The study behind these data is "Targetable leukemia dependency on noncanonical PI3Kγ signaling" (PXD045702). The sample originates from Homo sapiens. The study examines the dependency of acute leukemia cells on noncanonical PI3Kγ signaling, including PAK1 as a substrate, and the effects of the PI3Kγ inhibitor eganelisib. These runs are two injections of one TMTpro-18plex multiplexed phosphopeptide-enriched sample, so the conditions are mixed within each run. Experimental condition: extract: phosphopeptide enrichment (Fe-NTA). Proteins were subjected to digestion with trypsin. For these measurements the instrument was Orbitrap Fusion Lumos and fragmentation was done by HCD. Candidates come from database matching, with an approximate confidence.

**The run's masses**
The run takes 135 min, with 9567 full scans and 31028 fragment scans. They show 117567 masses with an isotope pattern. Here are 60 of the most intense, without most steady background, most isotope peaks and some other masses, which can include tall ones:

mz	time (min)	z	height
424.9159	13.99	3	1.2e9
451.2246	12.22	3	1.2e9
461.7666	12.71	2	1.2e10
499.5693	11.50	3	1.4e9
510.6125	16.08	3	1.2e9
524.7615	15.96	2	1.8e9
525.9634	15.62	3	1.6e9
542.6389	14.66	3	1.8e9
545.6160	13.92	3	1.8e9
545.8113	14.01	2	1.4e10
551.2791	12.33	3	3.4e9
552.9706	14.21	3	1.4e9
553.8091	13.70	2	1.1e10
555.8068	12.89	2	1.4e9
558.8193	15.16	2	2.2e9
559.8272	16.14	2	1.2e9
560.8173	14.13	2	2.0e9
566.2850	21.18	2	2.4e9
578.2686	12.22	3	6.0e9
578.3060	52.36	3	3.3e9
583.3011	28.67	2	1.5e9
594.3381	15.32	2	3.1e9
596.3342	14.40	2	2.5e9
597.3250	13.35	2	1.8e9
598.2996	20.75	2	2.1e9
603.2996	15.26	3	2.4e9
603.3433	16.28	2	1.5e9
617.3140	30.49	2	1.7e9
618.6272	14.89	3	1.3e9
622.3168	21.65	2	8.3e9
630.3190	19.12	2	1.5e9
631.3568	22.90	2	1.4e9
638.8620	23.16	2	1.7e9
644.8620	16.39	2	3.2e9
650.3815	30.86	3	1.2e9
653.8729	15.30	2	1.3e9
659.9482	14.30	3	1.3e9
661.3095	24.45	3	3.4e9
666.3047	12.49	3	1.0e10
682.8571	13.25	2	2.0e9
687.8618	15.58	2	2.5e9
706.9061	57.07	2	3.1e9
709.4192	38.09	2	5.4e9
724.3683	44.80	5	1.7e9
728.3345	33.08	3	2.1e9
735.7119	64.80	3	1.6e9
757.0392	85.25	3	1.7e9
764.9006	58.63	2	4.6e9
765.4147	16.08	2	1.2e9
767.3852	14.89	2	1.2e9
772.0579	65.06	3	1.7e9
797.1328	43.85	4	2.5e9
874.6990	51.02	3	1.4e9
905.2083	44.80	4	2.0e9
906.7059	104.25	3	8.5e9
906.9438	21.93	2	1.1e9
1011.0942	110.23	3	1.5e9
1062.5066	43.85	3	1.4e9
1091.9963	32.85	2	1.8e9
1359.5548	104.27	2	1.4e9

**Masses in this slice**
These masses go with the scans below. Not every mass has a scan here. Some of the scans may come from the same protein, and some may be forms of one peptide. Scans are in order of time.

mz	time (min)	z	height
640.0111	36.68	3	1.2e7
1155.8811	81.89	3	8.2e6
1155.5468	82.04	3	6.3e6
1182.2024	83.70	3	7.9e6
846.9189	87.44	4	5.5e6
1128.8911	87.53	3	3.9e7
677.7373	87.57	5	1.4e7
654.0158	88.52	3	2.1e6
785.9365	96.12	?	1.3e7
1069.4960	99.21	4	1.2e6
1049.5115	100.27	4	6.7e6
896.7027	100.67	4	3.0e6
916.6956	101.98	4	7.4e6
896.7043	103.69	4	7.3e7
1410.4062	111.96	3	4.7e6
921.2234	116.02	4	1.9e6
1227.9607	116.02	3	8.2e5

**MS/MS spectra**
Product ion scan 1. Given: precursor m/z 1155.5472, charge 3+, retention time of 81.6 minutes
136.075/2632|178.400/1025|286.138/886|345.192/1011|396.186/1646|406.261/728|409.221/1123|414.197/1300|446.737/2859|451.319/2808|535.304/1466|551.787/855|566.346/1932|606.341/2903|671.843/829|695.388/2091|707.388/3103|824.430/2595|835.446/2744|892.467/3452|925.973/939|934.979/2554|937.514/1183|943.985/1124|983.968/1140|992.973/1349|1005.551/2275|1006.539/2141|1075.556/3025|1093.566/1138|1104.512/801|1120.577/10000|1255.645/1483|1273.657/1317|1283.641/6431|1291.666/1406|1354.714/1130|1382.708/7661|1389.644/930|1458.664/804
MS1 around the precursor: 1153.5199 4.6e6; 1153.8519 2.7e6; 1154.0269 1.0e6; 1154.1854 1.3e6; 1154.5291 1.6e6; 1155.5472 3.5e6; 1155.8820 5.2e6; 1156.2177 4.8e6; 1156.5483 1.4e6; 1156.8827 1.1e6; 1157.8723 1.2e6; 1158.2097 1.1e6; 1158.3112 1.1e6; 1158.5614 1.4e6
Assignments: y1 +K(tmtpro) at 451.319 | y2 +D at 566.346 | y3 +E at 695.388 | y4 +E at 824.430 | y5 +L at 937.514 | y6 +S(ph) at 1104.512 | y9 +PTS at 1389.644 | b1 +(tmtpro)-T at 406.261 | b2 +E at 535.304 | b3 +A at 606.341 | b4 +T at 707.388 | b5 +Q at 835.446 | b6 +G at 892.467 | b7 +L at 1005.551 | b8 +D at 1120.577 | b9 +Y at 1283.641 | b10 +V at 1382.708 | y6-H3PO4 at 1006.539 | y7-H3PO4 at 1093.566 | y9-H3PO4 at 1291.666 | y10-H3PO4 at 1458.664 | y16-H3PO4²⁺ at 992.973 | a9 at 1255.645 | a10 at 1354.714 | int(GLD) at 286.138 | int(QGLD) at 414.197 | imm. Y at 136.075
Peptide call: (tmtpro)-TEATQGLDYVPSAGTIS(ph)PTSS(ph)LEEDK(tmtpro)
P(correct): 95%
Source protein: Microtubule-associated protein 1A (MAP1A, P78559)

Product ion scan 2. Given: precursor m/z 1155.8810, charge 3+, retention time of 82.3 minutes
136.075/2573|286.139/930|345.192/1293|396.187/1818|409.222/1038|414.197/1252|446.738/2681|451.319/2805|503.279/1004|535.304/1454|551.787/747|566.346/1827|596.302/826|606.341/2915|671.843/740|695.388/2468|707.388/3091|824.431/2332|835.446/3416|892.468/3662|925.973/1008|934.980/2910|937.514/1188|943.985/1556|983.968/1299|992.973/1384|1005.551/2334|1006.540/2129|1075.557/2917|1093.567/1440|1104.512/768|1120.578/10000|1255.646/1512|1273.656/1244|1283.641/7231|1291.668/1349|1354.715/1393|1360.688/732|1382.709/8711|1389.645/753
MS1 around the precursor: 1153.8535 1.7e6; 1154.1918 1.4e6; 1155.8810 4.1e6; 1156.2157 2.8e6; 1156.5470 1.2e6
Assignments: y1 +K(tmtpro) at 451.319 | y2 +D at 566.346 | y3 +E at 695.388 | y4 +E at 824.431 | y5 +L at 937.514 | y6 +S(ph) at 1104.512 | y9 +PTS at 1389.645 | b2 +(tmtpro)-TE at 535.304 | b3 +A at 606.341 | b4 +T at 707.388 | b5 +Q at 835.446 | b6 +G at 892.468 | b7 +L at 1005.551 | b8 +D at 1120.578 | b9 +Y at 1283.641 | b10 +V at 1382.709 | y6-H3PO4 at 1006.540 | y7-H3PO4 at 1093.567 | y9-H3PO4 at 1291.668 | y16-H3PO4²⁺ at 992.973 | a9 at 1255.646 | a10 at 1354.715 | int(GLD) at 286.139 | int(QGLD) at 414.197 | imm. Y at 136.075
Peptide call: (tmtpro)-TEATQGLDYVPSAGTIS(ph)PTSS(ph)LEEDK(tmtpro) picked at isotope +1
P(correct): 75%
Other contenders: (tmtpro)-TEATQGLDYVPS(ph)AGTISPTSS(ph)LEEDK(tmtpro) picked at isotope +1 [15%]; (tmtpro)-TEATQGLDYVPSAGT(ph)ISPTSS(ph)LEEDK(tmtpro) picked at isotope +1 [5%]
The fragments leave the site open.
Source protein: Microtubule-associated protein 1A (MAP1A, P78559)

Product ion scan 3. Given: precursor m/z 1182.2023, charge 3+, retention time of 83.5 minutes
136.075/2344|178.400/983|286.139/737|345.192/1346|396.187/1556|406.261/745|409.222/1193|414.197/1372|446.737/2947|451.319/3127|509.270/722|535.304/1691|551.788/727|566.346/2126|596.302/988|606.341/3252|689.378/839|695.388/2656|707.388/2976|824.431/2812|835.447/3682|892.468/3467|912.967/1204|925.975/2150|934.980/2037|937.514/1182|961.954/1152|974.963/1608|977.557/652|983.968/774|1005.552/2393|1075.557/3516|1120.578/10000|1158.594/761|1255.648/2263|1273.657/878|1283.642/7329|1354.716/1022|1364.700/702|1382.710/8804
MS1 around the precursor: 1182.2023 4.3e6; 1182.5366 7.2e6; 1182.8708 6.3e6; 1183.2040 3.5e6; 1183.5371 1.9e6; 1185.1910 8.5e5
Assignments: y1 +K(tmtpro) at 451.319 | y2 +D at 566.346 | y3 +E at 695.388 | y4 +E at 824.431 | y5 +L at 937.514 | b1 +(tmtpro)-T at 406.261 | b2 +E at 535.304 | b3 +A at 606.341 | b4 +T at 707.388 | b5 +Q at 835.447 | b6 +G at 892.468 | b7 +L at 1005.552 | b8 +D at 1120.578 | b9 +Y at 1283.642 | b10 +V at 1382.710 | b4-H2O at 689.378 | b10-H2O at 1364.700 | a7 at 977.557 | a9 at 1255.648 | a10 at 1354.716 | int(GLD) at 286.139 | int(QGLD) at 414.197 | imm. Y at 136.075
Peptide call: (tmtpro)-TEATQGLDYVPS(ph)AGTIS(ph)PTSS(ph)LEEDK(tmtpro)
P(correct): 20%
Other contenders: (tmtpro)-TEATQGLDYVPSAGTIS(ph)PTS(ph)S(ph)LEEDK(tmtpro) [15%]; (tmtpro)-TEATQGLDYVPS(ph)AGTIS(ph)PTS(ph)SLEEDK(tmtpro) [15%]; (tmtpro)-TEATQGLDYVPSAGT(ph)IS(ph)PTSS(ph)LEEDK(tmtpro) [5%]
The fragments leave the site open.
Source protein: Microtubule-associated protein 1A (MAP1A, P78559), if the peptide is right

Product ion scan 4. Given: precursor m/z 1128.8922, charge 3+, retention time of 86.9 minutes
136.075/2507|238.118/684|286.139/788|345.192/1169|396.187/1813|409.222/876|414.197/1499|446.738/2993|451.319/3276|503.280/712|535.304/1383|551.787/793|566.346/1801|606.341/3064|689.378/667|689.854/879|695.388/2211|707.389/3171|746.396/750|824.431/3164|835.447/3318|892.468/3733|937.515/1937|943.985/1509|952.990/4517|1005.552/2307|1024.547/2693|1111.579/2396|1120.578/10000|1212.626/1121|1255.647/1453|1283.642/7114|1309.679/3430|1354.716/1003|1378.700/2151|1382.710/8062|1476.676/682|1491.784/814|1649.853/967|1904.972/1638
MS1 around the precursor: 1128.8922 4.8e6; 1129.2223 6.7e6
Relative to scan 1, this peptide measures about 79.97 Da lighter. Shared peaks include that scan's b8, b9, b10, y1, y2, y3, y4 and y5. Shifted by that mass: that scan's y6 to 1024.547, y9 to 1309.679.
Assignments: y1 +K(tmtpro) at 451.319 | y2 +D at 566.346 | y3 +E at 695.388 | y4 +E at 824.431 | y5 +L at 937.515 | y6 +S at 1024.547 | y7 +S at 1111.579 | y8 +T at 1212.626 | y9 +P at 1309.679 | y10 +S(ph) at 1476.676 | b2 +(tmtpro)-TE at 535.304 | b3 +A at 606.341 | b4 +T at 707.389 | b5 +Q at 835.447 | b6 +G at 892.468 | b7 +L at 1005.552 | b8 +D at 1120.578 | b9 +Y at 1283.642 | b10 +V at 1382.710 | y10-H3PO4 at 1378.700 | y10-H3PO4²⁺ at 689.854 | y11-H3PO4 at 1491.784 | y11-H3PO4²⁺ at 746.396 | y13-H3PO4 at 1649.853 | y16-H3PO4 at 1904.972 | y16-H3PO4²⁺ at 952.990 | b4-H2O at 689.378 | a9 at 1255.647 | a10 at 1354.716 | int(GLD) at 286.139 | int(QGLD) at 414.197 | imm. Y at 136.075
Peptide call: (tmtpro)-TEATQGLDYVPSAGTIS(ph)PTSSLEEDK(tmtpro)
P(correct): 99%
Source protein: Microtubule-associated protein 1A (MAP1A, P78559)

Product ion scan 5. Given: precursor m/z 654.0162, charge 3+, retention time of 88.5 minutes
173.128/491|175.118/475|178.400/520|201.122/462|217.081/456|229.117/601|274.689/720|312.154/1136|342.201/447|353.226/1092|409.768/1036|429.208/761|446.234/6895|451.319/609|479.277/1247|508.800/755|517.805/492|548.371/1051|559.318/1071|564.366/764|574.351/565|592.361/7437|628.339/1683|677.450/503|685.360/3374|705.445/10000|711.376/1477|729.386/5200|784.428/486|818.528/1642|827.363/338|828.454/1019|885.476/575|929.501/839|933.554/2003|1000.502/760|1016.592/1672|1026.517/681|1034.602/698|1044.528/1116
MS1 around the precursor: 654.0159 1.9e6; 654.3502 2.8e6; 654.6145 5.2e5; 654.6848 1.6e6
Assignments: y1 +R at 175.118 | y4 +PSS at 446.234 | y5 +I at 559.318 | y7 +TS(ph) at 827.363 | b2 +(tmtpro)-SS at 479.277 | b3 +L at 592.361 | b4 +L at 705.445 | b5 +L at 818.528 | b6 +D at 933.554 | b7 +T at 1034.602 | y4-NH3 at 429.208 | y6-H3PO4 at 628.339 | y7-H3PO4 at 729.386 | y8-H3PO4 at 828.454 | y9-H3PO4 at 929.501 | y10-H3PO4 at 1044.528 | b3-H2O at 574.351 | b7-H2O at 1016.592 | a3 at 564.366 | a4 at 677.450 | int(SL-CO) at 173.128 | int(SL) at 201.122 | int(DT) at 217.081 | int(LD) at 229.117 | int(LLD) at 342.201
Peptide call: (tmtpro)-SSLLLDTVTS(ph)IPSSR
P(correct): 98%
Source protein: Microtubule-associated protein 1A (MAP1A, P78559)

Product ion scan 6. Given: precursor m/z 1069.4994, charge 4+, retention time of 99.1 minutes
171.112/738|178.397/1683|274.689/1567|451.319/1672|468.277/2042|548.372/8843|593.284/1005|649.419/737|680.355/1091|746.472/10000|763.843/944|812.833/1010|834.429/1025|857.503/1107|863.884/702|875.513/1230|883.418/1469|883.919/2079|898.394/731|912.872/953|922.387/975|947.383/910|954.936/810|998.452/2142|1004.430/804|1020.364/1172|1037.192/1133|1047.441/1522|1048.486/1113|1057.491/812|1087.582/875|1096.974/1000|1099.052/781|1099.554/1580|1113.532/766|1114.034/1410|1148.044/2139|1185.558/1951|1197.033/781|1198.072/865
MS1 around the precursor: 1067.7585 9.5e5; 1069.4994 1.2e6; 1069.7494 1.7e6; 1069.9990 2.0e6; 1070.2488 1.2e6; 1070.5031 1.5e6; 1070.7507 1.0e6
Assignments: y1 +K(tmtpro) at 451.319 | y2 +P at 548.372 | y2²⁺ at 274.689 | y3 +T at 649.419 | y4 +P at 746.472 | y5 +E at 875.513 | b1 +(tmtpro)-Y at 468.277 | b3 +PD at 680.355 | b10²⁺ at 812.833 | b12²⁺ +AE at 912.872 | y5-H2O at 857.503 | y13-H2O²⁺ at 834.429 | b7-H3PO4 at 1185.558 | b7-H3PO4²⁺ at 593.284 | b10-H3PO4²⁺ at 763.843 | b12-H3PO4²⁺ at 863.884 | b13-H3PO4²⁺ at 947.383 | b15-H3PO4²⁺ at 1047.441 | b16-H3PO4²⁺ at 1096.974 | b18-H3PO4²⁺ at 1197.033
Peptide call: (tmtpro)-YPDRS(ph)LS(ph)PEDAES(ph)LSVLSVPSPDTANQEPTPK(tmtpro)
P(correct): 65%
Other contenders: (tmtpro)-YPDRS(ph)LS(ph)PEDAESLS(ph)VLSVPSPDTANQEPTPK(tmtpro) [15%]; (tmtpro)-YPDRS(ph)LS(ph)PEDAESLSVLSVPS(ph)PDTANQEPTPK(tmtpro) [5%]
The fragments leave the site open.
Source protein: Microtubule-associated protein 1A (MAP1A, P78559)

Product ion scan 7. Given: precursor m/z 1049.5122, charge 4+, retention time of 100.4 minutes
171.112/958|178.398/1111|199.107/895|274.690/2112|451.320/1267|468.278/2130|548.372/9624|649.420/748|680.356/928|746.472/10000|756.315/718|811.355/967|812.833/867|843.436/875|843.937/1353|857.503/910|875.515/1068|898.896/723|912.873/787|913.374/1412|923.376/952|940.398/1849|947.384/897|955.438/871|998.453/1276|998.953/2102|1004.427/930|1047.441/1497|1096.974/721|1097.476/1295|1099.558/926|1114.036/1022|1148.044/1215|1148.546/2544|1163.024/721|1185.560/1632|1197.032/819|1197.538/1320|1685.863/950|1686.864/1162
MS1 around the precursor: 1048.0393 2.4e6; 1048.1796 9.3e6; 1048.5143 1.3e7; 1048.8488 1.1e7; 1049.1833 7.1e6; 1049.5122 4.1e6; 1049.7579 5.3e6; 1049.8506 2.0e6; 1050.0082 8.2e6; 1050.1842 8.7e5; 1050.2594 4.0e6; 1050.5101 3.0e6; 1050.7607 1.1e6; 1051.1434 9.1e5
Assignments: y1 +K(tmtpro) at 451.320 | y2 +P at 548.372 | y2²⁺ at 274.690 | y3 +T at 649.420 | y4 +P at 746.472 | y5 +E at 875.515 | y13 at 1685.863 | y13²⁺ at 843.436 | b1 +(tmtpro)-Y at 468.278 | b3 +PD at 680.356 | b10²⁺ at 812.833 | b12²⁺ +AE at 912.873 | y5-H2O at 857.503 | b7-H3PO4 at 1185.560 | b13-H2O²⁺ at 947.384 | b14-NH3²⁺ at 1004.427 | b15-H2O²⁺ at 1047.441 | b16-H2O²⁺ at 1096.974 | b16-NH3²⁺ at 1097.476 | b18-H2O²⁺ at 1197.032 | int(PT-CO) at 171.112 | int(PT) at 199.107 | y13²⁺ iso1 at 843.937 | b12²⁺ iso1 at 913.374 | b18-H2O²⁺ iso1 at 1197.538 | y13 iso1 at 1686.864
Peptide call: (tmtpro)-YPDRS(ph)LS(ph)PEDAESLSVLSVPSPDTANQEPTPK(tmtpro)
P(correct): 90%
Source protein: Microtubule-associated protein 1A (MAP1A, P78559)

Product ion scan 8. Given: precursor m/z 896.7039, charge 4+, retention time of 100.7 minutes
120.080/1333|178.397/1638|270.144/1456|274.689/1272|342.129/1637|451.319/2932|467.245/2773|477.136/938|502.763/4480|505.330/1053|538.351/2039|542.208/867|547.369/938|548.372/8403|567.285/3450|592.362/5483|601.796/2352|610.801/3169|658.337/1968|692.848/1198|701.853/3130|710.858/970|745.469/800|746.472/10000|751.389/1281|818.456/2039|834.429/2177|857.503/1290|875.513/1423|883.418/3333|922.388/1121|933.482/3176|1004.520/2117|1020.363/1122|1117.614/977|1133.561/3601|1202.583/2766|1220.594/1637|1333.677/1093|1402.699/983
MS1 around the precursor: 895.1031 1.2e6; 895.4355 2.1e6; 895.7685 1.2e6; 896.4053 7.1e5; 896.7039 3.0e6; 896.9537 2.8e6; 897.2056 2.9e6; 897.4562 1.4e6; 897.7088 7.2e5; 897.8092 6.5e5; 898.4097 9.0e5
Against scan 7, this peptide measures about 611.23 Da lighter. Recurring here: that scan's y1, y2, y2²⁺, y4 and y5.
Assignments: y1 +K(tmtpro) at 451.319 | y2 +P at 548.372 | y2²⁺ at 274.689 | y4 +PT at 746.472 | y5 +E at 875.513 | y7 +NQ at 1117.614 | y11²⁺ at 751.389 | y13²⁺ +PS(ph) at 883.418 | b2 +(tmtpro)-SL at 505.330 | b3 +S at 592.362 | b5 +PE at 818.456 | b6 +D at 933.482 | b7 +A at 1004.520 | b8 +E at 1133.561 | b9 +S at 1220.594 | b10 +L at 1333.677 | y5-H2O at 857.503 | y13-H3PO4²⁺ at 834.429 | b9-H2O at 1202.583 | b11-H2O at 1402.699 | int(PED) at 342.129 | int(PS(ph)PD) at 477.136 | int(PEDAE) at 542.208
Peptide call: (tmtpro)-SLSPEDAESLSVLSVPS(ph)PDTANQEPTPK(tmtpro)
P(correct): 95%
Source protein: Microtubule-associated protein 1A (MAP1A, P78559)

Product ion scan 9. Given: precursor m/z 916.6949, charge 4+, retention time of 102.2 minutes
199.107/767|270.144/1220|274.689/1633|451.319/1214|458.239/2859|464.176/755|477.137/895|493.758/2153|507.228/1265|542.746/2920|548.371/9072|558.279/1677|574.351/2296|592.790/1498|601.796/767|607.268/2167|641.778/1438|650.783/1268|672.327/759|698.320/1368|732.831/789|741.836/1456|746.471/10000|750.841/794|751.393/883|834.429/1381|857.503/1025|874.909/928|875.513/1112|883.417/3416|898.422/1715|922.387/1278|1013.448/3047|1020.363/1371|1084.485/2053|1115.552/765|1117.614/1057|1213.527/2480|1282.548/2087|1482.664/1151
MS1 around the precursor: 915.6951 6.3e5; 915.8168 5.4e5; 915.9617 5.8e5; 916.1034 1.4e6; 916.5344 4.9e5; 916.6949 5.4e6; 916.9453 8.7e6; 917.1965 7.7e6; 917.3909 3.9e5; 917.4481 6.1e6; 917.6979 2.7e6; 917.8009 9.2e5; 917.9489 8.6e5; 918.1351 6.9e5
Relative to scan 8, the neutral mass is about 79.96 Da heavier. The peaks in common include scan 8's y1, y2, y2²⁺, y4, y5, y7, y11²⁺ and y13²⁺. Moved by the same mass: that scan's b3 to 672.327, b5 to 898.422, b6 to 1013.448, b7 to 1084.485, b8 to 1213.527.
Assignments: y1 +K(tmtpro) at 451.319 | y2 +P at 548.371 | y2²⁺ at 274.689 | y4 +PT at 746.471 | y5 +E at 875.513 | y7 +NQ at 1117.614 | y11²⁺ at 751.393 | y13²⁺ +PS(ph) at 883.417 | b3 +(tmtpro)-SLS(ph) at 672.327 | b5 +PE at 898.422 | b6 +D at 1013.448 | b7 +A at 1084.485 | b8 +E at 1213.527 | y5-H2O at 857.503 | y13-H3PO4²⁺ at 834.429 | y13-NH3²⁺ at 874.909 | b3-H3PO4 at 574.351 | b8-H3PO4 at 1115.552 | b9-H2O at 1282.548 | b11-H2O at 1482.664 | int(PT) at 199.107 | int(PS(ph)PD) at 477.137
Peptide call: (tmtpro)-SLS(ph)PEDAESLSVLSVPS(ph)PDTANQEPTPK(tmtpro)
P(correct): 75%
Other contenders: (tmtpro)-S(ph)LSPEDAESLSVLSVPS(ph)PDTANQEPTPK(tmtpro) [10%]
The fragments leave the site open.
Source protein: Microtubule-associated protein 1A (MAP1A, P78559)

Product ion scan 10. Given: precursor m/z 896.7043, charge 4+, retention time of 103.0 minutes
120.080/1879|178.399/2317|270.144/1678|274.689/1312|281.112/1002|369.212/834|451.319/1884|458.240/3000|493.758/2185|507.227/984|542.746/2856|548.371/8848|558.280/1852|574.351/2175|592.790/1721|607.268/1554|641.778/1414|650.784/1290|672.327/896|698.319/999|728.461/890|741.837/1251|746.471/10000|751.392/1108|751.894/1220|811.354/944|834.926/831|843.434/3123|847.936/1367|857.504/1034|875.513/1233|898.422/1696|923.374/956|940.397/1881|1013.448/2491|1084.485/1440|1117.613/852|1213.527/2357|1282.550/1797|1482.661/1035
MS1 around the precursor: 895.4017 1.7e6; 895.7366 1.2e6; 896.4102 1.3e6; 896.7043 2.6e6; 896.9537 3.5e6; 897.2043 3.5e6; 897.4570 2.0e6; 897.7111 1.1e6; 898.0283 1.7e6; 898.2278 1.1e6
The same precursor as scan 8, but 2 min later. A modification may sit on another residue here, which would move the fragments between the two sites. The peaks in common include scan 8's y1, y2, y2²⁺, y4, y5, y7 and y11²⁺.
Assignments: y1 +K(tmtpro) at 451.319 | y2 +P at 548.371 | y2²⁺ at 274.689 | y4 +PT at 746.471 | y5 +E at 875.513 | y7 +NQ at 1117.613 | y11²⁺ at 751.392 | y13²⁺ +PS at 843.434 | b3 +(tmtpro)-SLS(ph) at 672.327 | b5 +PE at 898.422 | b6 +D at 1013.448 | b7 +A at 1084.485 | b8 +E at 1213.527 | y4-H2O at 728.461 | y5-H2O at 857.504 | y13-NH3²⁺ at 834.926 | b3-H3PO4 at 574.351 | b9-H2O at 1282.550 | b11-H2O at 1482.661 | y11²⁺ iso1 at 751.894
Peptide call: (tmtpro)-SLS(ph)PEDAESLSVLSVPSPDTANQEPTPK(tmtpro)
P(correct): 85%
Other contenders: (tmtpro)-S(ph)LSPEDAESLSVLSVPSPDTANQEPTPK(tmtpro) [5%]
The fragments leave the site open.
Source protein: Microtubule-associated protein 1A (MAP1A, P78559)

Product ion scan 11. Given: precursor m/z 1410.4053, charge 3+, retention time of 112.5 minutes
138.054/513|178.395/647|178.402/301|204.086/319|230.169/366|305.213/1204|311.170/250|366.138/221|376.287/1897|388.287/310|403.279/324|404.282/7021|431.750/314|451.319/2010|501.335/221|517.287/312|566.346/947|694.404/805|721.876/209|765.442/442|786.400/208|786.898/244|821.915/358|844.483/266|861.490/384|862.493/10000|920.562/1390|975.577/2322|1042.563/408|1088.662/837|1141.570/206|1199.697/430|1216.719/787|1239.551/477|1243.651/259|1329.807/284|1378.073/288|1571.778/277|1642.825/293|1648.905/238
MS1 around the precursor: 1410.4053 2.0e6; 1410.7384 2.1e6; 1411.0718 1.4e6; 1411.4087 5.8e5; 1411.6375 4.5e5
Assignments: y1 +K(tmtpro) at 451.319 | y2 +D at 566.346 | y3 +Q at 694.404 | y4 +A at 765.442 | y5 +P at 862.493 | y5²⁺ at 431.750 | y6 +L at 975.577 | y7 +L at 1088.662 | y8 +Q at 1216.719 | y9 +I at 1329.807 | b1 +(tmtpro)-V at 404.282 | b2 +P at 501.335 | b8 at 1243.651 | b10²⁺ +AQ at 721.876 | b11 +E at 1571.778 | b11²⁺ at 786.400 | b12 +A at 1642.825 | b12²⁺ at 821.915 | y5-H2O at 844.483 | y8-NH3 at 1199.697 | b6-H3PO4 at 920.562 | a1 at 376.287 | int(PVN) at 311.170 | whole tag at 305.213 | b11²⁺ iso1 at 786.898
Peptide call: (tmtpro)-VPPPRS(ph)PQAQEAPVNIDEGLTGC(cam)TIQLLPAQDK(tmtpro) picked at isotope +1
P(correct): 85%
Other contenders: (tmtpro)-VPPPRS(ph)PQAQEAPVN(deam)IDEGLTGC(cam)TIQLLPAQDK(tmtpro) [15%]
The 1 Da shift has two readings: isotope or deamidation.
Source protein: Microtubule-associated protein 1A (MAP1A, P78559)

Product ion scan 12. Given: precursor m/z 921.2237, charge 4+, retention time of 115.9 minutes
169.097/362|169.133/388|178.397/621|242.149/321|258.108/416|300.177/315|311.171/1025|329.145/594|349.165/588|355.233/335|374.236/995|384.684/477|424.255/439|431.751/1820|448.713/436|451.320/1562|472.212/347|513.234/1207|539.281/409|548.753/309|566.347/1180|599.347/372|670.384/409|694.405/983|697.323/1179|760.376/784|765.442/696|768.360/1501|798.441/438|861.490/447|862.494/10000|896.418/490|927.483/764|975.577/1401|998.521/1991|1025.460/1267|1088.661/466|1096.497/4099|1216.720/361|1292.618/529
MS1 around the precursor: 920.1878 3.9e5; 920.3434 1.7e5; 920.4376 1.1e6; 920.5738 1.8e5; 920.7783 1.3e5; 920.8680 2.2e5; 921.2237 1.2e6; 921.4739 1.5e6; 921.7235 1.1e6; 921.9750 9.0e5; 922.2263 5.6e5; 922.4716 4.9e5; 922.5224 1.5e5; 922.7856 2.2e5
Assignments: y1 +K(tmtpro) at 451.320 | y2 +D at 566.347 | y3 +Q at 694.405 | y4 +A at 765.442 | y5 +P at 862.494 | y5²⁺ at 431.751 | y6 +L at 975.577 | y7 +L at 1088.661 | y8 +Q at 1216.720 | b1 +(tmtpro)-S(ph) at 472.212 | b3 +PQ at 697.323 | b4 +A at 768.360 | b5 +Q at 896.418 | b6 +E at 1025.460 | b7 +A at 1096.497 | b9 +PV at 1292.618 | b3-H3PO4 at 599.347 | b4-H3PO4 at 670.384 | b5-H3PO4 at 798.441 | b6-H3PO4 at 927.483 | b7-H3PO4 at 998.521 | int(AP) at 169.097 | int(IQ) at 242.149 | int(QE) at 258.108 | int(PVN) at 311.171 | int(AQE) at 329.145 | int(IQL) at 355.233 | int(PVNI) at 424.255 | int(PVNID) at 539.281
Peptide call: (tmtpro)-S(ph)PQAQEAPVNIDEGLTGC(cam)TIQLLPAQDK(tmtpro)
P(correct): 99%
Source protein: Microtubule-associated protein 1A (MAP1A, P78559)

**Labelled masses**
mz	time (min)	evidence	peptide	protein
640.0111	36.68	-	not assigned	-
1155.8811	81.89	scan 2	(tmtpro)-TEATQGLDYVPSAGTIS(ph)PTSS(ph)LEEDK(tmtpro) picked at isotope +1 (site uncertain)	MAP1A
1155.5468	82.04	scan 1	(tmtpro)-TEATQGLDYVPSAGTIS(ph)PTSS(ph)LEEDK(tmtpro)	MAP1A
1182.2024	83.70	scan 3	(tmtpro)-TEATQGLDYVPS(ph)AGTIS(ph)PTSS(ph)LEEDK(tmtpro) (only a guess)	MAP1A, if the peptide is right
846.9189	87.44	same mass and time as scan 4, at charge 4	(tmtpro)-TEATQGLDYVPSAGTIS(ph)PTSSLEEDK(tmtpro)	MAP1A
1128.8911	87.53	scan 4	(tmtpro)-TEATQGLDYVPSAGTIS(ph)PTSSLEEDK(tmtpro)	MAP1A
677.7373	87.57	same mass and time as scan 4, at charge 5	(tmtpro)-TEATQGLDYVPSAGTIS(ph)PTSSLEEDK(tmtpro)	MAP1A
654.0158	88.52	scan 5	(tmtpro)-SSLLLDTVTS(ph)IPSSR	MAP1A
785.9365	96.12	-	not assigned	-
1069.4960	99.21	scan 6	(tmtpro)-YPDRS(ph)LS(ph)PEDAES(ph)LSVLSVPSPDTANQEPTPK(tmtpro) (site uncertain)	MAP1A
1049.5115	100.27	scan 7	(tmtpro)-YPDRS(ph)LS(ph)PEDAESLSVLSVPSPDTANQEPTPK(tmtpro)	MAP1A
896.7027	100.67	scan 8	(tmtpro)-SLSPEDAESLSVLSVPS(ph)PDTANQEPTPK(tmtpro)	MAP1A
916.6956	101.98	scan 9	(tmtpro)-SLS(ph)PEDAESLSVLSVPS(ph)PDTANQEPTPK(tmtpro) (site uncertain)	MAP1A
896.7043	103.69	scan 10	(tmtpro)-SLS(ph)PEDAESLSVLSVPSPDTANQEPTPK(tmtpro) (site uncertain)	MAP1A
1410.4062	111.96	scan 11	(tmtpro)-VPPPRS(ph)PQAQEAPVNIDEGLTGC(cam)TIQLLPAQDK(tmtpro) picked at isotope +1	MAP1A
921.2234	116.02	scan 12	(tmtpro)-S(ph)PQAQEAPVNIDEGLTGC(cam)TIQLLPAQDK(tmtpro)	MAP1A
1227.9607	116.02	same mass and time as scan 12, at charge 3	(tmtpro)-S(ph)PQAQEAPVNIDEGLTGC(cam)TIQLLPAQDK(tmtpro)	MAP1A

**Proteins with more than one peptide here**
- Scans 1, 2, 4, 5, 6, 7, 8, 9, 10, 11 and 12: 6 peptides of Microtubule-associated protein 1A (MAP1A, P78559). These scans cover residues 865-905, 1064-1096 and 1140-1171 of its 2803 residues. Scan 3 may belong here too.